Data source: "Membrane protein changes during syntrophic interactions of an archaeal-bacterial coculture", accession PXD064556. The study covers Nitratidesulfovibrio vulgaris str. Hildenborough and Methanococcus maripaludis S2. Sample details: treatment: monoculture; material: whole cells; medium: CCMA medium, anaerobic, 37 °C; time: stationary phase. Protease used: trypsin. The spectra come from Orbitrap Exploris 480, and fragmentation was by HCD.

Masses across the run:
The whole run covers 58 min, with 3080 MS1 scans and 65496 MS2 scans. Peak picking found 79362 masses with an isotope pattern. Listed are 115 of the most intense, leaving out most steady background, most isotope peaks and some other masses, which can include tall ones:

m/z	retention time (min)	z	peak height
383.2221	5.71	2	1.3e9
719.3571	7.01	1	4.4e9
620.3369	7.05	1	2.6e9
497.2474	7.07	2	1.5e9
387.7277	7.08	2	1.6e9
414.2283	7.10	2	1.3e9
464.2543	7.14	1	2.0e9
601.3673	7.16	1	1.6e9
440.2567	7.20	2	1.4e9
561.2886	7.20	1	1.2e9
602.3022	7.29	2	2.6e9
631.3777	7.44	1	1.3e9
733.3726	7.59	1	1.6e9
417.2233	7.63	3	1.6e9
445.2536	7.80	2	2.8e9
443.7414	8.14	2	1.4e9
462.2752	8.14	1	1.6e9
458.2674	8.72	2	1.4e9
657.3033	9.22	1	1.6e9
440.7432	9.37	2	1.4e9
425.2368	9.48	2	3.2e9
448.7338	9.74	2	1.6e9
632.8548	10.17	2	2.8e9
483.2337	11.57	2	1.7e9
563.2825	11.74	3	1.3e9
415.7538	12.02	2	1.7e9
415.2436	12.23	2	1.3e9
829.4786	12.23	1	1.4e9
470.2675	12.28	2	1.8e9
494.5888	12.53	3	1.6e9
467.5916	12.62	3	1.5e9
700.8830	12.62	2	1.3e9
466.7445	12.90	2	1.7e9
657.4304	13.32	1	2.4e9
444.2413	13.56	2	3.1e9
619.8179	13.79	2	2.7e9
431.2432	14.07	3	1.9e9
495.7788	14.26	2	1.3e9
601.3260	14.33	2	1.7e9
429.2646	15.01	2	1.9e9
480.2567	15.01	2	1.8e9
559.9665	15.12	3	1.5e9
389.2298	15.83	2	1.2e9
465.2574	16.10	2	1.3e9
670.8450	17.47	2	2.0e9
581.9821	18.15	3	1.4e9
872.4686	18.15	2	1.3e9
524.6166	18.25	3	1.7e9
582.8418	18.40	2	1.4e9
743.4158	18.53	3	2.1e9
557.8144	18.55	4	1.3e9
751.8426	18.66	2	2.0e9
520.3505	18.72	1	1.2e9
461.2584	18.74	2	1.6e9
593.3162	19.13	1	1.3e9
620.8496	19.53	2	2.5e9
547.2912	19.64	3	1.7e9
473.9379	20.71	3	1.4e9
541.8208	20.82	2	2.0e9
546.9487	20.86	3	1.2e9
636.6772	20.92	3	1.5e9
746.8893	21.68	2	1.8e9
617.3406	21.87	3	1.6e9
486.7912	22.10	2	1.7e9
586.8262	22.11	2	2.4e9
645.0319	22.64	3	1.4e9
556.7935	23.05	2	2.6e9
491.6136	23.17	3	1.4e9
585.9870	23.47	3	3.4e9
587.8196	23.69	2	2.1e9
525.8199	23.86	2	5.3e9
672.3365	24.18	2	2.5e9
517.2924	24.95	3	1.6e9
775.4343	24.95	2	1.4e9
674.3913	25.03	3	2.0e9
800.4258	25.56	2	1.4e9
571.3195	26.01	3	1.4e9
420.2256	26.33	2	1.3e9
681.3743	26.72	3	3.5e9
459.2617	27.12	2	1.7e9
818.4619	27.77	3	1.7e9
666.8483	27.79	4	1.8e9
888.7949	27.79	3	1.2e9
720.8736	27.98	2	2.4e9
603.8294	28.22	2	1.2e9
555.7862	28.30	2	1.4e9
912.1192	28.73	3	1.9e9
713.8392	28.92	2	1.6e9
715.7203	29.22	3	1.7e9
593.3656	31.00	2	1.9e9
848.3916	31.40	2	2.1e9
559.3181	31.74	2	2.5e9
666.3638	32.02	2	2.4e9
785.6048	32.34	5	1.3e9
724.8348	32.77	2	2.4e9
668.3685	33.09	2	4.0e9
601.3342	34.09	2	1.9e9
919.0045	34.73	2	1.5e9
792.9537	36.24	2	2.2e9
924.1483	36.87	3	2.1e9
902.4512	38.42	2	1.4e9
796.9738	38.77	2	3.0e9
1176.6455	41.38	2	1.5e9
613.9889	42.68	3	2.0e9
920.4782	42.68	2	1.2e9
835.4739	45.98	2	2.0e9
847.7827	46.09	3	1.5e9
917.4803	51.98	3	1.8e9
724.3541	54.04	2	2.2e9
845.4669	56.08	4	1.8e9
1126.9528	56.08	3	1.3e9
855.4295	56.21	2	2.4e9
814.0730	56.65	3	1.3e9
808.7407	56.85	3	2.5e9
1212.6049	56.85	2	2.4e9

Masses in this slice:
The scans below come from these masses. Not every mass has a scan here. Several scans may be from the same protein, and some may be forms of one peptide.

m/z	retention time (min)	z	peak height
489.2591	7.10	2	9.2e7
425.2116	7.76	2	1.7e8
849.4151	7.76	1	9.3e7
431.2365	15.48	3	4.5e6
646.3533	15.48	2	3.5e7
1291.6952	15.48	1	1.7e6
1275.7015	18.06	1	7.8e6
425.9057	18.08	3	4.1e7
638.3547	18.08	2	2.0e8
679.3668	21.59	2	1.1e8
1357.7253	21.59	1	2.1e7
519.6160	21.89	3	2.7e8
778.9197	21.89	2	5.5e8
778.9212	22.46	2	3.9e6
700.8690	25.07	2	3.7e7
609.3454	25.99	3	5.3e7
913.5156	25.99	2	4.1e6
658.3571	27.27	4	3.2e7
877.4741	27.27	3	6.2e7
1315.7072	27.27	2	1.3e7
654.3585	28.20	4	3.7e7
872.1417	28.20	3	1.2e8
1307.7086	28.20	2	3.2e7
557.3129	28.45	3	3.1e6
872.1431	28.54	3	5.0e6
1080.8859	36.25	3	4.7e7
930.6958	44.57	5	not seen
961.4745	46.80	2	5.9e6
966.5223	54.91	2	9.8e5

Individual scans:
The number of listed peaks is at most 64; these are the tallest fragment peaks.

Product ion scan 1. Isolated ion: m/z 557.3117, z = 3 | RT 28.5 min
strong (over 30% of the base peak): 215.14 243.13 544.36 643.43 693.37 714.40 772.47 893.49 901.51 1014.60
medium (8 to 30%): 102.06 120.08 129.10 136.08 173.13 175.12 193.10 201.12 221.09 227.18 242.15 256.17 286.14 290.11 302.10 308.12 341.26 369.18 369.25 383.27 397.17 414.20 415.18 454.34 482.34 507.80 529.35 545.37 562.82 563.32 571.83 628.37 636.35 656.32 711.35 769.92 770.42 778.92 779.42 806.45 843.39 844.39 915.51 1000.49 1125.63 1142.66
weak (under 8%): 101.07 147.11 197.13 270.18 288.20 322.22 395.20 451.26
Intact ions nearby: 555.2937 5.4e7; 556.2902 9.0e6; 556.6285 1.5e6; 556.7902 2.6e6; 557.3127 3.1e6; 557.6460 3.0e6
Putative peptide: LEGDLQIEEVGAKLR, secure
Source protein: Ketol-acid reductoisomerase (NADP(+)) (ilvC, Q6LZH4)
Ions assigned: y1+ +R = 175.12, y2+ +L = 288.20, y5+ +GAK = 544.36, y6+ +V = 643.43, y6++ = 322.22, y7+ +E = 772.47, y8+ +E = 901.51, y8++ = 451.26, y9+ +I = 1014.60, y9++ = 507.80, y10+ +Q = 1142.66, y10++ = 571.83, y11++ +L = 628.37, y13++ +GD = 714.40, y14++ +E = 778.92, b2+ +LE = 243.13, b4+ +GD = 415.18, b6+ +LQ = 656.32, y10-NH3+ = 1125.63, y10-H2O++ = 562.82, y10-NH3++ = 563.32, y14-H2O++ = 769.92, b4-H2O+ = 397.17, a2+ = 215.14, internal LQ = 242.15, internal GDL = 286.14, internal EGD = 302.10, internal GDLQ = 414.20, imm(Q) = 101.07, imm(E) = 102.06, y14-H2O++ M+1 = 770.42, y14++ M+1 = 779.42

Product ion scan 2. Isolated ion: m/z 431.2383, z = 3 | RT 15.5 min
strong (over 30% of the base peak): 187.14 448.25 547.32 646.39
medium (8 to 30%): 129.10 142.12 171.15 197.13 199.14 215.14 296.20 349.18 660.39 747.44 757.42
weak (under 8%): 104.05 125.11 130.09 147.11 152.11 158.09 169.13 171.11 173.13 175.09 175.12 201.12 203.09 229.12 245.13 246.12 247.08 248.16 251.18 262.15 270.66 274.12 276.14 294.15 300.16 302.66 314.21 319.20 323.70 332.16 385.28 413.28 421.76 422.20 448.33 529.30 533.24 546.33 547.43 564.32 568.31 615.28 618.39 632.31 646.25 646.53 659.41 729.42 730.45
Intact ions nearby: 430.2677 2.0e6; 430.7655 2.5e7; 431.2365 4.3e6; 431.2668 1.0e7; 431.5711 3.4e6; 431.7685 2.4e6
Putative peptide: M(ox)KEQVIDIATK, secure
Source protein: CBS domain-containing protein (MMP1016, Q6LYH5)
Ions assigned: y1+ +K = 147.11, y2+ +T = 248.16, y3+ +A = 319.20, y6+ +IDI = 660.39, b2+ +M(ox)K = 276.14, b4+ +EQ = 533.24, b5+ +V = 632.31, y1-H2O+ = 129.10, y1-NH3+ = 130.09, y5-H2O+ = 529.30, y10-NH3++ = 564.32, b5-CH4SO+ = 568.31, b5-NH3+ = 615.28, b7-NH3++ = 422.20, internal DIA = 300.16, imm(M) = 104.05
Probable co-eluting peptide: LTVVVSSR [z=2] - y1+ = 175.12, b2+ = 215.14, y2+ = 262.15, b3+ = 314.21, y3+ = 349.18, b4+ = 413.28, y4+ = 448.25, y5+ = 547.32, y6+ = 646.39, y7+ = 747.44

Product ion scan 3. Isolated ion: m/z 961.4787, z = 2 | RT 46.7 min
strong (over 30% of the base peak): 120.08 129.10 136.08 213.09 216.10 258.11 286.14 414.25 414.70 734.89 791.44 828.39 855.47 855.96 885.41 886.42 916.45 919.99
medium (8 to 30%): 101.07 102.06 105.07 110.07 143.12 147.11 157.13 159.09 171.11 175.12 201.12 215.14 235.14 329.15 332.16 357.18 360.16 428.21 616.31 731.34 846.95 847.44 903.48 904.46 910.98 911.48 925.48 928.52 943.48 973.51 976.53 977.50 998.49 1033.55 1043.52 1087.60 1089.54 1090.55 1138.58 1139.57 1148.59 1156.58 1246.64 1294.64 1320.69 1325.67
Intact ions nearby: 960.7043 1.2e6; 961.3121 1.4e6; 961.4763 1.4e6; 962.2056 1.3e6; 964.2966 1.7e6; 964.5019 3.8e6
Putative peptide: not identified

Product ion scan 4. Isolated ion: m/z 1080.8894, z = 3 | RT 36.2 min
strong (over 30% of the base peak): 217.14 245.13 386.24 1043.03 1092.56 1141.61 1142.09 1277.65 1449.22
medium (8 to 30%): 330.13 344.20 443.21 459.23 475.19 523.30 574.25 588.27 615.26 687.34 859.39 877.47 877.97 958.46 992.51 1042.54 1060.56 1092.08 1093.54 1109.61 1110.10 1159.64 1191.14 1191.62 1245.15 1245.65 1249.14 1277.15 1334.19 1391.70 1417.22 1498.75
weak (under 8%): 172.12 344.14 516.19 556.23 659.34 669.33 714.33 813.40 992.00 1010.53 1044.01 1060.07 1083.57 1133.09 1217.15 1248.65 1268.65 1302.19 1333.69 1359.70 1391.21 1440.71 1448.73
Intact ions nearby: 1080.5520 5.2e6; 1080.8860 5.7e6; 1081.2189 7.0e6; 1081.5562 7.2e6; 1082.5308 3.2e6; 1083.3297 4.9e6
Putative peptide: unassigned
Several fragments fit a peptide of similar m/z: MLVDDLGDVVVTNDGVTILREM(ox)SVEHPAAK [z=3] - b2+ = 245.13, b3+ = 344.20, y4+ = 386.24, b4+ = 459.23, y5+ = 523.30, b5+ = 574.25, b6+ = 687.34, b8+ = 859.39, b9+ = 958.46

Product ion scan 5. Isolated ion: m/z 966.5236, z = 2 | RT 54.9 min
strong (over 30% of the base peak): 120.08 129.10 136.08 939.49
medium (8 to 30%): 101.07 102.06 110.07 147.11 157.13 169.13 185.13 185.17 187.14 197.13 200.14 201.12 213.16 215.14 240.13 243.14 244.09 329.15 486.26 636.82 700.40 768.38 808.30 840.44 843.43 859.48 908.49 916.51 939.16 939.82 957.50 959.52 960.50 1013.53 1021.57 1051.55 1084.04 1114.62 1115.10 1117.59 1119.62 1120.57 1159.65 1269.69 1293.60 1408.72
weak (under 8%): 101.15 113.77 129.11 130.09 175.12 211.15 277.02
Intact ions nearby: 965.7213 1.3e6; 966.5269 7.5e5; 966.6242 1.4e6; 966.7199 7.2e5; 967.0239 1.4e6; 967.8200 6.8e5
Putative peptide: unknown

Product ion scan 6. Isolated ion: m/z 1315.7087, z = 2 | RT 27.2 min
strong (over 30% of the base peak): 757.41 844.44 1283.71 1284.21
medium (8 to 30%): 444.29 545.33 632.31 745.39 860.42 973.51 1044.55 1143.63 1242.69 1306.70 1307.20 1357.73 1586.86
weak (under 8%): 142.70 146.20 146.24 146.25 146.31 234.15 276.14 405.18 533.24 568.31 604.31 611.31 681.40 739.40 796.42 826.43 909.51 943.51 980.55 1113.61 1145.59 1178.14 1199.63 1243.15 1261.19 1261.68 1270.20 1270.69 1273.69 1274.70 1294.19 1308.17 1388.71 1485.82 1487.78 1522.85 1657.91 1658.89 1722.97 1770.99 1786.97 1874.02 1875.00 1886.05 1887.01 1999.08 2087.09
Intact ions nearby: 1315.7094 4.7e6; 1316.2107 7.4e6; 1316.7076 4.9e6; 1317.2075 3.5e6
Relative to scan 2, the neutral mass is about 1338.71 Da heavier. The peaks in common include that scan's b2+, b4+ and b5+. Shifted by that mass: that scan's y1+ to 1485.82 (y14+ here), y3+ to 1657.91 (y16+ here).
Putative peptide: M(ox)KEQVIDIATKDVVTVSPDTPISK, secure
Source protein: CBS domain-containing protein (MMP1016, Q6LYH5)
Ions assigned: y2+ +SK = 234.15, y4+ +PI = 444.29, y5+ +T = 545.33, y7+ +PD = 757.41, y8+ +S = 844.44, y9+ +V = 943.51, y11+ +VT = 1143.63, y12+ +V = 1242.69, y13+ +D = 1357.73, y14+ +K = 1485.82, y16+ +AT = 1657.91, y17+ +I = 1770.99, y21++ = 1113.61, y22++ +E = 1178.14, b2+ +M(ox)K = 276.14, b3+ +E = 405.18, b4+ +Q = 533.24, b5+ +V = 632.31, b6+ +I = 745.39, b7+ +D = 860.42, b8+ +I = 973.51, b10+ +AT = 1145.59, b11+ +K = 1273.69, b12+ +D = 1388.71, b13+ +V = 1487.78, b14+ +V = 1586.86, b16+ +TV = 1786.97, b17+ +S = 1874.02, y7-H2O+ = 739.40, y8-H2O+ = 826.43, b5-CH4SO+ = 568.31, b6-CH4SO+ = 681.40, b7-CH4SO+ = 796.42, b8-CH4SO+ = 909.51, b9-CH4SO+ = 980.55, b14-CH4SO+ = 1522.85, b16-CH4SO+ = 1722.97, a5+ = 604.31, precursor-CH4SO++ = 1283.71, precursor-H2O++ = 1306.70, precursor-NH3++ = 1307.20, internal PDTPIS = 611.31, b11+ M+1 = 1274.70, precursor-CH4SO++ M+1 = 1284.21

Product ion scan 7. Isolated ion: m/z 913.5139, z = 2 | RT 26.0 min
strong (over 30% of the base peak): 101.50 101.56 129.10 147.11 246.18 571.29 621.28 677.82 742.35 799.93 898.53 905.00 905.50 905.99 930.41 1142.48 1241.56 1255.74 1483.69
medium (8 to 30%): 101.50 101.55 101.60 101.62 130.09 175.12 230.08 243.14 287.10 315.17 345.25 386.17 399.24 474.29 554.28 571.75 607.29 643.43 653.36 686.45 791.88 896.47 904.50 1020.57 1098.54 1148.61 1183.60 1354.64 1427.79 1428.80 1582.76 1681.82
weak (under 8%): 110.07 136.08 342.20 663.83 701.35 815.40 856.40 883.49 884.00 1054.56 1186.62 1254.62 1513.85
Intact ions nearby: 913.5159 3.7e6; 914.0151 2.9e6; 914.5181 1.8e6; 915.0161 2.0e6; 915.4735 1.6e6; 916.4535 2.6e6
Compared with scan 1, the neutral mass is about 156.10 Da heavier. The peaks in common include scan 1's y1+ and y6+. Shifted by that mass: scan 1's b2+ to 399.24 (b3+ here), b4+ to 571.29 (b5+ here).
Putative peptide: RLEGDLQIEEVGAKLR, probable
Source protein: Ketol-acid reductoisomerase (NADP(+)) (ilvC, Q6LZH4)
Ions assigned: y1+ +R = 175.12, y6+ = 643.43, y11+ = 1255.74, y13+ +GD = 1427.79, b3+ +RLE = 399.24, b5+ +GD = 571.29, b9+ = 1054.56, b10+ +E = 1183.60, precursor-NH3++ = 905.00, precursor-NH3++ M+1 = 905.50, y13+ M+1 = 1428.80
Probable co-eluting peptide: NDGVAMRADPDVIEVVK [z=2] - y1+ = 147.11, b2+ = 230.08, y2+ = 246.18, b3+ = 287.10, y3+ = 345.25, b4+ = 386.17, y4+ = 474.29, y6+ = 686.45, y8+ = 898.53, b9+ = 930.41, b12+ = 1241.56, b13+ = 1354.64, b14+ = 1483.69, b15+ = 1582.76, b16+ = 1681.82

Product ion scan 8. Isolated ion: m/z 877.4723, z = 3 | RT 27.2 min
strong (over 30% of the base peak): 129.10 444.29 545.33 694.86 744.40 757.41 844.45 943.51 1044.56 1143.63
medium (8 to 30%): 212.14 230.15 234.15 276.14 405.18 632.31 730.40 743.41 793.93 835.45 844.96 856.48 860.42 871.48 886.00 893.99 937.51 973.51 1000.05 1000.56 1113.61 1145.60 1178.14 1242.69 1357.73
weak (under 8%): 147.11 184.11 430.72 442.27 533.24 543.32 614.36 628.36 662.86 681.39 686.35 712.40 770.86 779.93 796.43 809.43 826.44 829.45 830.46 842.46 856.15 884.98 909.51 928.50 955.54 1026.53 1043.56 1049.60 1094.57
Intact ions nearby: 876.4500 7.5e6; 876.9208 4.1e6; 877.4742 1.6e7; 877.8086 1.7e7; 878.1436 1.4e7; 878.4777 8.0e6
Same neutral mass as scan 6, in a different charge state and at about the same time. Recurring here: scan 6's y7+, y8+, y9+, y11+, y12+, y13+, y21++ and y22++.
Putative peptide: M(ox)KEQVIDIATKDVVTVSPDTPISK, secure
Source protein: CBS domain-containing protein (MMP1016, Q6LYH5)
Ions assigned: y1+ +K = 147.11, y2+ +S = 234.15, y4+ +PI = 444.29, y5+ +T = 545.33, y7+ +PD = 757.41, y8+ +S = 844.45, y9+ +V = 943.51, y11+ +VT = 1143.63, y12+ +V = 1242.69, y13+ +D = 1357.73, y14++ +K = 743.41, y16++ +AT = 829.45, y17++ +I = 886.00, y19++ +ID = 1000.05, y20++ +V = 1049.60, y21++ +Q = 1113.61, y22++ +E = 1178.14, b2+ +M(ox)K = 276.14, b3+ +E = 405.18, b4+ +Q = 533.24, b5+ +V = 632.31, b7+ +ID = 860.42, b8+ +I = 973.51, b12++ = 694.86, b13++ +V = 744.40, b14++ +V = 793.93, b16++ +TV = 893.99, b17++ +S = 937.51, y1-H2O+ = 129.10, y8-H2O+ = 826.44, b2-CH4SO+ = 212.14, b6-CH4SO+ = 681.39, b9-H2O+ = 1026.53, b12-NH3++ = 686.35, b15-H2O++ = 835.45, b16-H2O++ = 884.98, b17-H2O++ = 928.50, precursor-H2O+++ = 871.48, internal TK = 230.15, internal KDVV = 442.27, y19++ M+1 = 1000.56

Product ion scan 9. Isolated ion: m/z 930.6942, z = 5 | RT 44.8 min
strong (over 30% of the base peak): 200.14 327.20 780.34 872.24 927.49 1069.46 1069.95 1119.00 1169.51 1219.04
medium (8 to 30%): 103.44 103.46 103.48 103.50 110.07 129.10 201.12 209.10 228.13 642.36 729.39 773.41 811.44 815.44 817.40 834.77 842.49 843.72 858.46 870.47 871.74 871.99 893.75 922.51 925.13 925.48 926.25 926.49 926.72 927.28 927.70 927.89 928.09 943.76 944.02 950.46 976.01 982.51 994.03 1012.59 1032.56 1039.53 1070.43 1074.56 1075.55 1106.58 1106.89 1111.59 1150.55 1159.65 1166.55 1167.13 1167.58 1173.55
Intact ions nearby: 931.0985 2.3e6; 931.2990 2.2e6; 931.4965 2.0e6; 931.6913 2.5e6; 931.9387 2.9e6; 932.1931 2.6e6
Putative peptide: none found

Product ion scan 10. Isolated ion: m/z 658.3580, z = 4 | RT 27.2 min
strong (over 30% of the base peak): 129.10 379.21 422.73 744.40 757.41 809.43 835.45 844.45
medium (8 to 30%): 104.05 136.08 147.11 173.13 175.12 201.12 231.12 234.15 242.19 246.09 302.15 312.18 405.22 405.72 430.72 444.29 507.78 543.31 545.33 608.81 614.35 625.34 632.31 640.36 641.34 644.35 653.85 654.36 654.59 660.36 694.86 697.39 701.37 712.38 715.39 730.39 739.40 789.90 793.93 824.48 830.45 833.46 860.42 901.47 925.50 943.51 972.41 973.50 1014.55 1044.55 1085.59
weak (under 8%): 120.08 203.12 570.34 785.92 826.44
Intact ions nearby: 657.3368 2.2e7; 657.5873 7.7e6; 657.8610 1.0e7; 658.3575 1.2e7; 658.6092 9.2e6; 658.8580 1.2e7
Same neutral mass as scan 6, in a different charge state and at about the same time. Shared peaks include scan 6's b7+, b8+, y2+, y4+, y5+, y7+, y8+ and y9+.
Putative peptide: M(ox)KEQVIDIATKDVVTVSPDTPISK, secure
Source protein: CBS domain-containing protein (MMP1016, Q6LYH5)
Ions assigned: y1+ +K = 147.11, y2+ +S = 234.15, y4+ +PI = 444.29, y5+ +T = 545.33, y6+ +D = 660.36, y7+ +P = 757.41, y7++ = 379.21, y8+ +S = 844.45, y8++ = 422.73, y9+ +V = 943.51, b5+ = 632.31, b7+ +ID = 860.42, b7++ = 430.72, b8+ +I = 973.50, b9+ +A = 1044.55, b12++ +TKD = 694.86, b13++ +V = 744.40, b14++ +V = 793.93, b17+++ +TVS = 625.34, y1-H2O+ = 129.10, y7-H2O+ = 739.40, y8-H2O+ = 826.44, y9-H2O+ = 925.50, b15-H2O++ = 835.45, precursor-H2O++++ = 653.85, internal VT-CO = 173.13, internal VT = 201.12, imm(M) = 104.05
Probable co-eluting peptide: VMALGFQLSHGR [z=2] - y1+ = 175.12, b2+ = 231.12, b3+ = 302.15, y8+ = 901.47, y9+ = 1014.55, y10+ = 1085.59

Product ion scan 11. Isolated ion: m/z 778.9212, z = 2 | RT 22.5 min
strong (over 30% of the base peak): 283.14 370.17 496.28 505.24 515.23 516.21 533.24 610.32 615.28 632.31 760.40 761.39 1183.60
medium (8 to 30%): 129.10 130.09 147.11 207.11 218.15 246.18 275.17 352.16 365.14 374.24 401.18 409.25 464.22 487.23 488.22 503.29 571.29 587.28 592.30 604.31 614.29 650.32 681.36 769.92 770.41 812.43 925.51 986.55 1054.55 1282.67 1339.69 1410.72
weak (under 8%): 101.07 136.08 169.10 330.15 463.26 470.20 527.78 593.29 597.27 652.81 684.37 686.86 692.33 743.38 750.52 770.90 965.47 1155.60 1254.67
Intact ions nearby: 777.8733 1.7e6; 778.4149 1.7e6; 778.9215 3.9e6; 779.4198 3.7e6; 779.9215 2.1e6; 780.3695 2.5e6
Relative to scan 7, the neutral mass is about 269.19 Da lighter. Recurring here: that scan's b5+, b9+ and b10+. Shifted by that mass: that scan's y6+ to 374.24 (y4+ here), y11+ to 986.55 (y9+ here).
Putative peptide: RLEGDLQIEEVGAK, secure
Source protein: Ketol-acid reductoisomerase (NADP(+)) (ilvC, Q6LZH4)
Ions assigned: y1+ +K = 147.11, y2+ +A = 218.15, y3+ +G = 275.17, y4+ +V = 374.24, y5+ +E = 503.29, y9+ = 986.55, b5+ = 571.29, b6+ +L = 684.37, b7+ +Q = 812.43, b8+ +I = 925.51, b8++ = 463.26, b9+ +E = 1054.55, b9++ = 527.78, b10+ +E = 1183.60, b10++ = 592.30, b11+ +V = 1282.67, b12+ +G = 1339.69, b13+ +A = 1410.72, y1-H2O+ = 129.10, y1-NH3+ = 130.09, a10+ = 1155.60, a11+ = 1254.67, precursor-H2O++ = 769.92, precursor-NH3++ = 770.41, imm(Q) = 101.07

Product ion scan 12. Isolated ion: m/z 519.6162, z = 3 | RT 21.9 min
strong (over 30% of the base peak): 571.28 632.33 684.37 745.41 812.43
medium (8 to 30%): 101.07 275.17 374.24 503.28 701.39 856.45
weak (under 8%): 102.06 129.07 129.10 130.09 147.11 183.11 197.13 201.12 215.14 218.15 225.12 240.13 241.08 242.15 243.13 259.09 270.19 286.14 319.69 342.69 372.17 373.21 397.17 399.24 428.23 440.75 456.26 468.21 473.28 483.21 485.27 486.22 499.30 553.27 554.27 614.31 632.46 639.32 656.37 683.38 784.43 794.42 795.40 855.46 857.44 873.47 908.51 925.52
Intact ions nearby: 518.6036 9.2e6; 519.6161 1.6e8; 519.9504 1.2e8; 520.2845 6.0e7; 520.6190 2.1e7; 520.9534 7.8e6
The same neutral mass as scan 11, in a different charge state. The peaks in common include scan 11's b6+, b7+, b8+, y1+, y2+, y3+, y4+ and y5+.
Putative peptide: RLEGDLQIEEVGAK, secure
Source protein: Ketol-acid reductoisomerase (NADP(+)) (ilvC, Q6LZH4)
Ions assigned: y1+ +K = 147.11, y2+ +A = 218.15, y3+ +G = 275.17, y4+ +V = 374.24, y5+ +E = 503.28, y6+ +E = 632.33, y7+ +I = 745.41, y7++ = 373.21, y8+ +Q = 873.47, b2+ +RL = 270.19, b3+ +E = 399.24, b4+ +G = 456.26, b5+ +D = 571.28, b5++ = 286.14, b6+ +L = 684.37, b6++ = 342.69, b7+ +Q = 812.43, b8+ +I = 925.52, y1-H2O+ = 129.10, y1-NH3+ = 130.09, y2-NH3+ = 201.12, y5-H2O+ = 485.27, y6-H2O+ = 614.31, y8-H2O+ = 855.46, y8-NH3+ = 856.45, y8-H2O++ = 428.23, b5-H2O+ = 553.27, b7-H2O+ = 794.42, b7-NH3+ = 795.40, a6+ = 656.37, a7+ = 784.43, internal GA = 129.07, internal LE-CO = 215.14, internal LE-H2O = 225.12, internal EE-H2O = 241.08, internal LQ = 242.15, internal LE = 243.13, internal EE = 259.09, internal IEE = 372.17, imm(Q) = 101.07, imm(E) = 102.06

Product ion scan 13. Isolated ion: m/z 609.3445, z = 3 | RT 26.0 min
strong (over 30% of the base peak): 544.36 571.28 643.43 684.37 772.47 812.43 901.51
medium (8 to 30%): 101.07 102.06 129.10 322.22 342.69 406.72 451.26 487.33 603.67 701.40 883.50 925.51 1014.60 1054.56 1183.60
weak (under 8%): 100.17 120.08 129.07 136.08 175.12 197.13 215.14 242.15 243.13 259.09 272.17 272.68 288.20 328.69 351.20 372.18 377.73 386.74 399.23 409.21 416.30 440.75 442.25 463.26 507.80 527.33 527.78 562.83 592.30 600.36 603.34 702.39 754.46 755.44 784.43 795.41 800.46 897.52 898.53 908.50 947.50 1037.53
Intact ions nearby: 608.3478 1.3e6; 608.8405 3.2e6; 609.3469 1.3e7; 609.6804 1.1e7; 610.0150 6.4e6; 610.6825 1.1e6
Same neutral mass as scan 7, in a different charge state and at about the same time. Recurring here: that scan's b3+, b5+, b9+, b10+, y1+ and y6+.
Putative peptide: RLEGDLQIEEVGAKLR, secure
Source protein: Ketol-acid reductoisomerase (NADP(+)) (ilvC, Q6LZH4)
Ions assigned: y1+ +R = 175.12, y2+ +L = 288.20, y3+ +K = 416.30, y4+ +A = 487.33, y5+ +G = 544.36, y5++ = 272.68, y6+ +V = 643.43, y6++ = 322.22, y7+ +E = 772.47, y7++ = 386.74, y8+ +E = 901.51, y8++ = 451.26, y9+ +I = 1014.60, y9++ = 507.80, b3+ +RLE = 399.23, b5+ +GD = 571.28, b6+ +L = 684.37, b6++ = 342.69, b7+ +Q = 812.43, b7++ = 406.72, b8+ +I = 925.51, b8++ = 463.26, b9+ +E = 1054.56, b9++ = 527.78, b10+ +E = 1183.60, b10++ = 592.30, y5-NH3+ = 527.33, y7-H2O+ = 754.46, y7-NH3+ = 755.44, y7-H2O++ = 377.73, y8-H2O+ = 883.50, y8-H2O++ = 442.25, y10-H2O++ = 562.83, b7-NH3+ = 795.41, b9-NH3+ = 1037.53, a7+ = 784.43, a8+ = 897.52, precursor-H2O+++ = 603.34, precursor-NH3+++ = 603.67, internal GA = 129.07, internal LE-CO = 215.14, internal LQ = 242.15, internal LE = 243.13, internal EE = 259.09, internal IEE = 372.18, imm(Q) = 101.07, imm(E) = 102.06

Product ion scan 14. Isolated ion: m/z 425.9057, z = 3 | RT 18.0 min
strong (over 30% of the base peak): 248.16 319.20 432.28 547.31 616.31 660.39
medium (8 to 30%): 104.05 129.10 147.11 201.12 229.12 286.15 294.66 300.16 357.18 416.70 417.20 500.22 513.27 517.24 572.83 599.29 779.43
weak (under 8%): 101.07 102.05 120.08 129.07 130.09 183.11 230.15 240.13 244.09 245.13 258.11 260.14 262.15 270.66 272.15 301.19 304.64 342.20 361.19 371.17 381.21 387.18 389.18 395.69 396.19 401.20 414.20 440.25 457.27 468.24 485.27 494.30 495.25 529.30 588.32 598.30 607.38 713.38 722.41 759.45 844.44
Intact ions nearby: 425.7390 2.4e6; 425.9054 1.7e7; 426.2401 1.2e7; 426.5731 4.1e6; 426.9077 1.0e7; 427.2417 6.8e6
Against scan 2, this peptide measures about 16.00 Da lighter. The peaks in common include scan 2's y1+, y2+, y3+ and y6+. Shifted by that mass: scan 2's b2+ to 260.14, b4+ to 517.24, b5+ to 616.31.
Putative peptide: MKEQVIDIATK, secure
Source protein: CBS domain-containing protein (MMP1016, Q6LYH5)
Ions assigned: y1+ +K = 147.11, y2+ +T = 248.16, y3+ +A = 319.20, y4+ +I = 432.28, y5+ +D = 547.31, y6+ +I = 660.39, y10++ = 572.83, b2+ +MK = 260.14, b4+ +EQ = 517.24, b5+ +V = 616.31, y1-H2O+ = 129.10, y1-NH3+ = 130.09, y2-H2O+ = 230.15, y3-H2O+ = 301.19, y5-H2O+ = 529.30, b3-H2O+ = 371.17, b4-NH3+ = 500.22, b5-H2O+ = 598.30, b5-NH3+ = 599.29, a5+ = 588.32, internal ID-CO = 201.12, internal ID = 229.12, internal EQ = 258.11, internal DIA = 300.16, internal EQV = 357.18, internal DIAT = 401.20, internal KEQV = 485.27, imm(Q) = 101.07, imm(E) = 102.05, imm(M) = 104.05

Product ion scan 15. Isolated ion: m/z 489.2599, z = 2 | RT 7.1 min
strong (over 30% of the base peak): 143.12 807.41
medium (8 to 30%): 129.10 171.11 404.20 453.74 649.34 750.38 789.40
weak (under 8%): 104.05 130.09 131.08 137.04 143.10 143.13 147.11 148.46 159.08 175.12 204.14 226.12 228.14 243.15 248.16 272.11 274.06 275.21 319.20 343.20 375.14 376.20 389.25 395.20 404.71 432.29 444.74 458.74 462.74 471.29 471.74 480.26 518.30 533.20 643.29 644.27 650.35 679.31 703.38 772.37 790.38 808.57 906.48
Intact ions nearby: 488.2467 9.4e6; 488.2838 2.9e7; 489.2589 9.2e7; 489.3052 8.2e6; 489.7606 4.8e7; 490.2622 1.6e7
Putative peptide: AVGTMENKK, secure
Source protein: CBS domain-containing protein (MMP1016, Q6LYH5)
Ions assigned: y1+ +K = 147.11, y2+ +K = 275.21, y3+ +N = 389.25, y4+ +E = 518.30, y5+ +M = 649.34, y6+ +T = 750.38, y7+ +G = 807.41, y7++ = 404.20, y8+ +V = 906.48, y8++ = 453.74, b2+ +AV = 171.11, b3+ +G = 228.14, y1-H2O+ = 129.10, y1-NH3+ = 130.09, y7-H2O+ = 789.40, y7-NH3+ = 790.38, y7-H2O++ = 395.20, y8-H2O++ = 444.74, a2+ = 143.12, precursor-H2O++ = 480.26, internal GT-CO = 131.08, internal GT = 159.08, internal NK = 243.15, internal MEN = 375.14, imm(M) = 104.05

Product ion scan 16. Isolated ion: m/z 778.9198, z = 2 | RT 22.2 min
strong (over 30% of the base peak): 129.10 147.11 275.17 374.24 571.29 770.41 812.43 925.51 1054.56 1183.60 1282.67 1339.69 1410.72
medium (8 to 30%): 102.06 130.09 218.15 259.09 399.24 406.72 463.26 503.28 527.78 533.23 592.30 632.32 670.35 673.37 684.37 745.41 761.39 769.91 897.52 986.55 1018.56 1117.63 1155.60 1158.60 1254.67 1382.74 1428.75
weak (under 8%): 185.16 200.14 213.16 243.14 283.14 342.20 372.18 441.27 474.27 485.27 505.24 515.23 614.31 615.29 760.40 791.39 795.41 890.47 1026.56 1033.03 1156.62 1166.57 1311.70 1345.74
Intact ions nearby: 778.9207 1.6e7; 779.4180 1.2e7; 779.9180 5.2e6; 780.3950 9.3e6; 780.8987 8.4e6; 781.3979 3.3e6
The same neutral mass as scan 12, in a different charge state and at about the same time. Recurring here: scan 12's b7+, b8+, y1+, y2+, y3+, y4+, y5+ and y7+.
Putative peptide: RLEGDLQIEEVGAK, secure
Source protein: Ketol-acid reductoisomerase (NADP(+)) (ilvC, Q6LZH4)
Ions assigned: y1+ +K = 147.11, y2+ +A = 218.15, y3+ +G = 275.17, y4+ +V = 374.24, y5+ +E = 503.28, y7+ +IE = 745.41, y9+ +LQ = 986.55, y11+ +GD = 1158.60, b3+ +RLE = 399.24, b5+ +GD = 571.29, b6+ +L = 684.37, b7+ +Q = 812.43, b7++ = 406.72, b8+ +I = 925.51, b8++ = 463.26, b9+ +E = 1054.56, b9++ = 527.78, b10+ +E = 1183.60, b10++ = 592.30, b11+ +V = 1282.67, b12+ +G = 1339.69, b12++ = 670.35, b13+ +A = 1410.72, y1-H2O+ = 129.10, y1-NH3+ = 130.09, y2-H2O+ = 200.14, y5-H2O+ = 485.27, y6-H2O+ = 614.31, b10-NH3+ = 1166.57, a8+ = 897.52, a9+ = 1026.56, a10+ = 1155.60, a11+ = 1254.67, a12+ = 1311.70, a13+ = 1382.74, precursor-H2O++ = 769.91, precursor-NH3++ = 770.41, internal LE = 243.14, internal EE = 259.09, internal IEE = 372.18, imm(E) = 102.06
Probable co-eluting peptide: LVEVVKVTDLNSNK [z=2] - b2+ = 213.16, b3+ = 342.20, b4+ = 441.27, y7+ = 791.39, y9+ = 1018.56, y10+ = 1117.63, y12+ = 1345.74

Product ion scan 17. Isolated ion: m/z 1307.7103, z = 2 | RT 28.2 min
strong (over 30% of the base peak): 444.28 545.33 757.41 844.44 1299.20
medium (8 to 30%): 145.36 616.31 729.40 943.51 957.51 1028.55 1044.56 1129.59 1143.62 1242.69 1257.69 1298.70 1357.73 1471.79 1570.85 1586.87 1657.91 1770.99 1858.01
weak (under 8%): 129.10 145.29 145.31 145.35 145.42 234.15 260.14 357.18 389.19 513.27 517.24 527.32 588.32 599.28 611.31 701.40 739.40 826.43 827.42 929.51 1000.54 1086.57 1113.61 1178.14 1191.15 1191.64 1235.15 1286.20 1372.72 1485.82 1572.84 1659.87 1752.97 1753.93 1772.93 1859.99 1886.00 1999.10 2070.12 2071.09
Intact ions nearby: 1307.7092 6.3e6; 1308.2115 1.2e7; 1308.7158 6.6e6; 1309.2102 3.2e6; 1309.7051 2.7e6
Against scan 8, this peptide measures about 15.99 Da lighter. Shared peaks include scan 8's y5+, y7+, y9+, y11+, y12+, y13+, y21++ and y22++. Shifted by that mass: scan 8's b2+ to 260.14, b3+ to 389.19, b4+ to 517.24, b5+ to 616.31, b8+ to 957.51.
Putative peptide: MKEQVIDIATKDVVTVSPDTPISK, probable / MKEQVIIDATKDVVTVSPDTPISK, outside chance
The order of two neighbouring residues is in doubt.
Source protein: CBS domain-containing protein (MMP1016, Q6LYH5)
Ions assigned for the first candidate: y2+ +SK = 234.15, y4+ +PI = 444.28, y5+ +T = 545.33, y7+ +PD = 757.41, y9+ +VS = 943.51, y10+ +T = 1044.56, y11+ +V = 1143.62, y12+ +V = 1242.69, y13+ +D = 1357.73, y14+ +K = 1485.82, y15+ +T = 1586.87, y16+ +A = 1657.91, y19+ +IDI = 1999.10, y21++ +QV = 1113.61, y22++ +E = 1178.14, b2+ +MK = 260.14, b3+ +E = 389.19, b4+ +Q = 517.24, b5+ +V = 616.31, b6+ +I = 729.40, b8+ +DI = 957.51, b9+ +A = 1028.55, b10+ +T = 1129.59, b11+ +K = 1257.69, b12+ +D = 1372.72, b13+ +V = 1471.79, b14+ +V = 1570.85, b16+ +TV = 1770.99, b17+ +S = 1858.01, b17++ = 929.51, y1-H2O+ = 129.10, y5-H2O+ = 527.32, y7-H2O+ = 739.40, y8-H2O+ = 826.43, y8-NH3+ = 827.42, b5-NH3+ = 599.28, b16-H2O+ = 1752.97, b16-NH3+ = 1753.93, a5+ = 588.32, a6+ = 701.40, precursor-H2O++ = 1298.70, precursor-NH3++ = 1299.20, internal EQV = 357.18, internal PDTPIS = 611.31

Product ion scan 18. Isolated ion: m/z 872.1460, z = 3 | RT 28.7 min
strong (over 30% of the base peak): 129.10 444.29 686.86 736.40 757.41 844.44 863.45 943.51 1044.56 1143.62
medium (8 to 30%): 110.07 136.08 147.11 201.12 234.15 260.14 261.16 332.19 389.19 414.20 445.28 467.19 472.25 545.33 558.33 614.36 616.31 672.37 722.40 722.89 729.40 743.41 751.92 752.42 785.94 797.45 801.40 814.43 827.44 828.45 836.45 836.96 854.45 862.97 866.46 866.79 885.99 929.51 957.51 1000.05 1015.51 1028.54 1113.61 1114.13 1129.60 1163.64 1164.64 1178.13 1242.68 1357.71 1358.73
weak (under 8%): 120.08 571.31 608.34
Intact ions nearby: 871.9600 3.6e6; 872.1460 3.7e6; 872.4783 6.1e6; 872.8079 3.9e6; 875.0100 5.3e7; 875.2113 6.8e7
Same neutral mass as scan 17, in a different charge state. Shared peaks include scan 17's y7+, y9+, y10+, y11+, y12+, y13+, y21++ and y22++.
Putative peptide: MKEQVIDIATKDVVTVSPDTPISK, secure
Source protein: CBS domain-containing protein (MMP1016, Q6LYH5)
Ions assigned: y1+ +K = 147.11, y2+ +S = 234.15, y4+ +PI = 444.29, y5+ +T = 545.33, y7+ +PD = 757.41, y8+ +S = 844.44, y9+ +V = 943.51, y9++ = 472.25, y10+ +T = 1044.56, y11+ +V = 1143.62, y12+ +V = 1242.68, y13+ +D = 1357.71, y14++ +K = 743.41, y19++ = 1000.05, y21++ +QV = 1113.61, y22++ +E = 1178.13, b2+ +MK = 260.14, b3+ +E = 389.19, b5+ +QV = 616.31, b6+ +I = 729.40, b8+ +DI = 957.51, b9+ +A = 1028.54, b10+ +T = 1129.60, b12++ +KD = 686.86, b13++ +V = 736.40, b14++ +V = 785.94, b15++ +T = 836.45, b16++ +V = 885.99, b17++ +S = 929.51, y1-H2O+ = 129.10, b7-NH3++ = 414.20, b15-H2O++ = 827.44, precursor-NH3+++ = 866.46, internal VT = 201.12

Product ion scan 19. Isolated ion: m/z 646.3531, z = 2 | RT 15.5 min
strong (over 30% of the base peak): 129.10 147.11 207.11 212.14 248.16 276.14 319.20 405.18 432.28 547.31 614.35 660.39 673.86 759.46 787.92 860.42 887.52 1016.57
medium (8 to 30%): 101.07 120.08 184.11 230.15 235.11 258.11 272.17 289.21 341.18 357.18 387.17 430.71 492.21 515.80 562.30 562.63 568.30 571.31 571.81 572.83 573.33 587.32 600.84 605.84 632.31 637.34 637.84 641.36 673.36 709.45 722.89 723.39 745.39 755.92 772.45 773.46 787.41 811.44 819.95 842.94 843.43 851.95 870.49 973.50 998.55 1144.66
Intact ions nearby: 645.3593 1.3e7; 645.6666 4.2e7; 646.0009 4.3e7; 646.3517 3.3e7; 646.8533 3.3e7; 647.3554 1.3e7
Same neutral mass as scan 2, in a different charge state and at about the same time. Recurring here: that scan's b2+, b5+, y1+, y2+, y3+ and y6+.
Putative peptide: M(ox)KEQVIDIATK, secure
Source protein: CBS domain-containing protein (MMP1016, Q6LYH5)
Ions assigned: y1+ +K = 147.11, y2+ +T = 248.16, y3+ +A = 319.20, y4+ +I = 432.28, y5+ +D = 547.31, y6+ +I = 660.39, y7+ +V = 759.46, y8+ +Q = 887.52, y9+ +E = 1016.57, y10+ +K = 1144.66, y10++ = 572.83, b2+ +M(ox)K = 276.14, b3+ +E = 405.18, b5+ +QV = 632.31, b6+ +I = 745.39, b7+ +D = 860.42, b7++ = 430.71, b8+ +I = 973.50, y1-H2O+ = 129.10, y2-H2O+ = 230.15, y8-NH3+ = 870.49, y9-H2O+ = 998.55, b2-CH4SO+ = 212.14, b3-CH4SO+ = 341.18, b3-H2O+ = 387.17, precursor-CH4SO++ = 614.35, precursor-H2O++ = 637.34, internal EQ = 258.11, internal EQV = 357.18, imm(Q) = 101.07, y10++ M+1 = 573.33, precursor-H2O++ M+1 = 637.84

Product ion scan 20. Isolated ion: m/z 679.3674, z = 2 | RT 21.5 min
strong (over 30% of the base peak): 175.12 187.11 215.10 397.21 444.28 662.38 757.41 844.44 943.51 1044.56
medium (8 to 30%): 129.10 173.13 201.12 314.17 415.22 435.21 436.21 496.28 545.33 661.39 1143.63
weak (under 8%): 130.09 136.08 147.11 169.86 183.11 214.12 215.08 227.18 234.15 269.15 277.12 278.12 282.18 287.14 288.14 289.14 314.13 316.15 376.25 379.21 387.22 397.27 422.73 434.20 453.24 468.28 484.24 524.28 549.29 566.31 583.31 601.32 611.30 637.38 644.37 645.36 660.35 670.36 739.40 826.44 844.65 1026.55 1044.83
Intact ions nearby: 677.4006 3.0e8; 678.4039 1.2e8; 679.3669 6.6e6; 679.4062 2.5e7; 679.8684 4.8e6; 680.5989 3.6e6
Against scan 17, this peptide measures about 1256.69 Da lighter. Shared peaks include scan 17's y2+, y4+, y5+, y7+, y9+, y10+ and y11+. Shifted by that mass: scan 17's b13+ to 215.10 (b2+ here), b14+ to 314.17 (b3+ here), b17+ to 601.32 (b6+ here).
Putative peptide: DVVTVSPDTPISK, secure
Source protein: CBS domain-containing protein (MMP1016, Q6LYH5)
Ions assigned: y1+ +K = 147.11, y2+ +S = 234.15, y4+ +PI = 444.28, y5+ +T = 545.33, y6+ +D = 660.35, y7+ +P = 757.41, y7++ = 379.21, y8+ +S = 844.44, y8++ = 422.73, y9+ +V = 943.51, y10+ +T = 1044.56, y11+ +V = 1143.63, b2+ +DV = 215.10, b3+ +V = 314.17, b4+ +T = 415.22, b6+ +VS = 601.32, y1-H2O+ = 129.10, y1-NH3+ = 130.09, y7-H2O+ = 739.40, y8-H2O+ = 826.44, y10-H2O+ = 1026.55, b4-H2O+ = 397.21, b5-H2O+ = 496.28, b6-H2O+ = 583.31, a2+ = 187.11, precursor-H2O++ = 670.36, internal VT-CO = 173.13, internal VT-H2O = 183.11, internal VT = 201.12, internal PDTPIS = 611.30

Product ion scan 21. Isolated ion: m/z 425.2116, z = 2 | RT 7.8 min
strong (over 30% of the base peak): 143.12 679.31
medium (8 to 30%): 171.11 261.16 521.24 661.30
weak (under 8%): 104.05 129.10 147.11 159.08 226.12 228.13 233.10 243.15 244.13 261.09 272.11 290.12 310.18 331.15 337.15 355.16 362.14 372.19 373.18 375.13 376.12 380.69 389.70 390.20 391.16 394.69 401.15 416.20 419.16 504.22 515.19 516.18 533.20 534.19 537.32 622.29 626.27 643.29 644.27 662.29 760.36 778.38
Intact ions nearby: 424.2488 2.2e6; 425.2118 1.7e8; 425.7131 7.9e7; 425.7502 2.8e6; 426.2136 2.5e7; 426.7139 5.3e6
Compared with scan 15, this peptide measures about 128.10 Da lighter. The peaks in common include scan 15's b2+, b3+ and y1+. Moved by the same mass: scan 15's y3+ to 261.16 (y2+ here), y4+ to 390.20 (y3+ here), y5+ to 521.24 (y4+ here), y6+ to 622.29 (y5+ here), y7+ to 679.31 (y6+ here).
Putative peptide: AVGTMENK, secure
Source protein: CBS domain-containing protein (MMP1016, Q6LYH5)
Ions assigned: y1+ +K = 147.11, y2+ +N = 261.16, y3+ +E = 390.20, y4+ +M = 521.24, y5+ +T = 622.29, y6+ +G = 679.31, y7+ +V = 778.38, y7++ = 389.70, b2+ +AV = 171.11, b3+ +G = 228.13, y1-H2O+ = 129.10, y2-H2O+ = 243.15, y2-NH3+ = 244.13, y3-H2O+ = 372.19, y3-NH3+ = 373.18, y4-NH3+ = 504.22, y6-H2O+ = 661.30, y6-H2O++ = 331.15, y7-H2O+ = 760.36, y7-H2O++ = 380.69, a2+ = 143.12, precursor-H2O++ = 416.20, internal GT = 159.08, internal TM = 233.10, internal ME = 261.09, internal GTM-H2O = 272.11, internal GTM = 290.12, internal TME = 362.14, internal MEN = 375.13, internal GTME = 419.16, imm(M) = 104.05

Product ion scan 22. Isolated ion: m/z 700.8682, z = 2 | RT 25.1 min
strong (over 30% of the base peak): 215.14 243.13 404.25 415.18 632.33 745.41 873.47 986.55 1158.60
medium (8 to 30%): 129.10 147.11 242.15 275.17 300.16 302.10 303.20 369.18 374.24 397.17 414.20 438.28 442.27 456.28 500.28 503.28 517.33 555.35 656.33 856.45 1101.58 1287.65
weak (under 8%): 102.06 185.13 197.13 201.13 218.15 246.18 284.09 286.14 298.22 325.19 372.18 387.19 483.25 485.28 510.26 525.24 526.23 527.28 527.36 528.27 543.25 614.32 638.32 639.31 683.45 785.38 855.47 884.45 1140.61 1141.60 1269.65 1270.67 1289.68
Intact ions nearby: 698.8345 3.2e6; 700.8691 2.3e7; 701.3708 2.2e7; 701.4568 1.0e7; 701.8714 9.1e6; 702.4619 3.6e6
Relative to scan 16, the neutral mass is about 156.10 Da lighter. The peaks in common include scan 16's y1+, y2+, y3+, y4+, y5+, y7+, y9+ and y11+. Moved by the same mass: that scan's b3+ to 243.13 (b2+ here), b5+ to 415.18 (b4+ here), b6+ to 528.27 (b5+ here), b7+ to 656.33 (b6+ here).
Putative peptide: LEGDLQIEEVGAK, secure
Source protein: Ketol-acid reductoisomerase (NADP(+)) (ilvC, Q6LZH4)
Ions assigned: y1+ +K = 147.11, y2+ +A = 218.15, y3+ +G = 275.17, y4+ +V = 374.24, y5+ +E = 503.28, y6+ +E = 632.33, y7+ +I = 745.41, y8+ +Q = 873.47, y9+ +L = 986.55, y10+ +D = 1101.58, y11+ +G = 1158.60, y12+ +E = 1287.65, b2+ +LE = 243.13, b3+ +G = 300.16, b4+ +D = 415.18, b5+ +L = 528.27, b6+ +Q = 656.33, y1-H2O+ = 129.10, y2-NH3+ = 201.13, y5-H2O+ = 485.28, y6-H2O+ = 614.32, y8-NH3+ = 856.45, b4-H2O+ = 397.17, b6-H2O+ = 638.32, a2+ = 215.14, a4+ = 387.19, internal LQ = 242.15, internal EGD-H2O = 284.09, internal GDL = 286.14, internal EGD = 302.10, imm(E) = 102.06

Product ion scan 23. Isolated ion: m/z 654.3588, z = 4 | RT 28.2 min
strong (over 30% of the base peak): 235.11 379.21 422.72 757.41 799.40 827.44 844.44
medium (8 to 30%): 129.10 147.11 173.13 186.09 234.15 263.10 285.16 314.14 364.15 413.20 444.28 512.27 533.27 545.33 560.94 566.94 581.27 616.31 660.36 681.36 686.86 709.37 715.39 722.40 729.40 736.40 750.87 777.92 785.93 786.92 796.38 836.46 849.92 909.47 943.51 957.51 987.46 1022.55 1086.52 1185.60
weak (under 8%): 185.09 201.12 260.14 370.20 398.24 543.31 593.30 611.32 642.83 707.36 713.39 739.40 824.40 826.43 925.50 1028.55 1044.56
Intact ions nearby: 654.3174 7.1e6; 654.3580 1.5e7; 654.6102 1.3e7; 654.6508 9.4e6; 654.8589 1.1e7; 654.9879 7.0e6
The same neutral mass as scan 17, at another charge and at about the same time. Recurring here: scan 17's b8+, b9+, y2+, y4+, y5+, y7+, y9+ and y10+.
Putative peptide: MKEQVIDIATKDVVTVSPDTPISK, secure
Source protein: CBS domain-containing protein (MMP1016, Q6LYH5)
Ions assigned: y1+ +K = 147.11, y2+ +S = 234.15, y4+ +PI = 444.28, y5+ +T = 545.33, y6+ +D = 660.36, y7+ +P = 757.41, y7++ = 379.21, y8++ +S = 422.72, y9+ +V = 943.51, y10+ +T = 1044.56, b2+ +MK = 260.14, b5+ +EQV = 616.31, b6+ +I = 729.40, b8+ +DI = 957.51, b9+ +A = 1028.55, b12++ +TKD = 686.86, b13++ +V = 736.40, b14++ +V = 785.93, b15++ +T = 836.46, y1-H2O+ = 129.10, y7-H2O+ = 739.40, y7-H2O++ = 370.20, y8-H2O+ = 826.43, y9-H2O+ = 925.50, b15-H2O++ = 827.44, internal VT-CO = 173.13, internal SP = 185.09, internal VT = 201.12, internal PDT = 314.14
Probable co-eluting peptide: DFTPSEVVVYDKYENR [z=3] - b2+ = 263.10, b3+ = 364.15, y4+ = 581.27, y5+ = 709.37, y6+ = 824.40, y7+ = 987.46, y8+ = 1086.52

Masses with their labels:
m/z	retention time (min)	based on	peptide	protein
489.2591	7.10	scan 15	AVGTMENKK	CBS domain-containing protein (Q6LYH5)
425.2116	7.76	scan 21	AVGTMENK	CBS domain-containing protein (Q6LYH5)
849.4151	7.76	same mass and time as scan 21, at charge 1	AVGTMENK	CBS domain-containing protein (Q6LYH5)
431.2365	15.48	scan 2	M(ox)KEQVIDIATK	CBS domain-containing protein (Q6LYH5)
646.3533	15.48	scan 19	M(ox)KEQVIDIATK	CBS domain-containing protein (Q6LYH5)
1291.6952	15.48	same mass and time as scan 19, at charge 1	M(ox)KEQVIDIATK	CBS domain-containing protein (Q6LYH5)
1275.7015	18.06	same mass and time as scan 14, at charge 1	MKEQVIDIATK	CBS domain-containing protein (Q6LYH5)
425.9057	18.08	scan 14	MKEQVIDIATK	CBS domain-containing protein (Q6LYH5)
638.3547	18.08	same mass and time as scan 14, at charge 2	MKEQVIDIATK	CBS domain-containing protein (Q6LYH5)
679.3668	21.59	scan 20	DVVTVSPDTPISK	CBS domain-containing protein (Q6LYH5)
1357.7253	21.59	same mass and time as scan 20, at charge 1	DVVTVSPDTPISK	CBS domain-containing protein (Q6LYH5)
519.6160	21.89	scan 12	RLEGDLQIEEVGAK	ilvC
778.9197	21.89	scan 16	RLEGDLQIEEVGAK	ilvC
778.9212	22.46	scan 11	RLEGDLQIEEVGAK	ilvC
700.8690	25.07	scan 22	LEGDLQIEEVGAK	ilvC
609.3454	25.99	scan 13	RLEGDLQIEEVGAKLR	ilvC
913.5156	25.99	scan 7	RLEGDLQIEEVGAKLR	ilvC
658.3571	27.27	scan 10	M(ox)KEQVIDIATKDVVTVSPDTPISK	CBS domain-containing protein (Q6LYH5)
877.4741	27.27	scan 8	M(ox)KEQVIDIATKDVVTVSPDTPISK	CBS domain-containing protein (Q6LYH5)
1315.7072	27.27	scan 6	M(ox)KEQVIDIATKDVVTVSPDTPISK	CBS domain-containing protein (Q6LYH5)
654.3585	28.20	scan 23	MKEQVIDIATKDVVTVSPDTPISK	CBS domain-containing protein (Q6LYH5)
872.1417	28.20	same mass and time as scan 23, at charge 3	MKEQVIDIATKDVVTVSPDTPISK	CBS domain-containing protein (Q6LYH5)
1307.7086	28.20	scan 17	MKEQVIDIATKDVVTVSPDTPISK	CBS domain-containing protein (Q6LYH5)
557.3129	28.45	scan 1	LEGDLQIEEVGAKLR	ilvC
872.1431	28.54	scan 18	MKEQVIDIATKDVVTVSPDTPISK	CBS domain-containing protein (Q6LYH5)
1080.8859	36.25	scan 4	unassigned	-
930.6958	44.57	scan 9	unassigned	-
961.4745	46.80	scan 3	unassigned	-
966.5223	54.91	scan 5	unassigned	-

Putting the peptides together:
- Scans 1, 7, 11, 12, 13, 16 and 22: 4 peptides of Ketol-acid reductoisomerase (NADP(+)) (ilvC, Q6LZH4). These scans cover residues 306-321 of its 330 residues.
- Scans 2, 6, 8, 10, 14, 15, 17, 18, 19, 20, 21 and 23: 5 peptides of CBS domain-containing protein (MMP1016, Q6LYH5). These scans cover residues 1-33 of its 413 residues.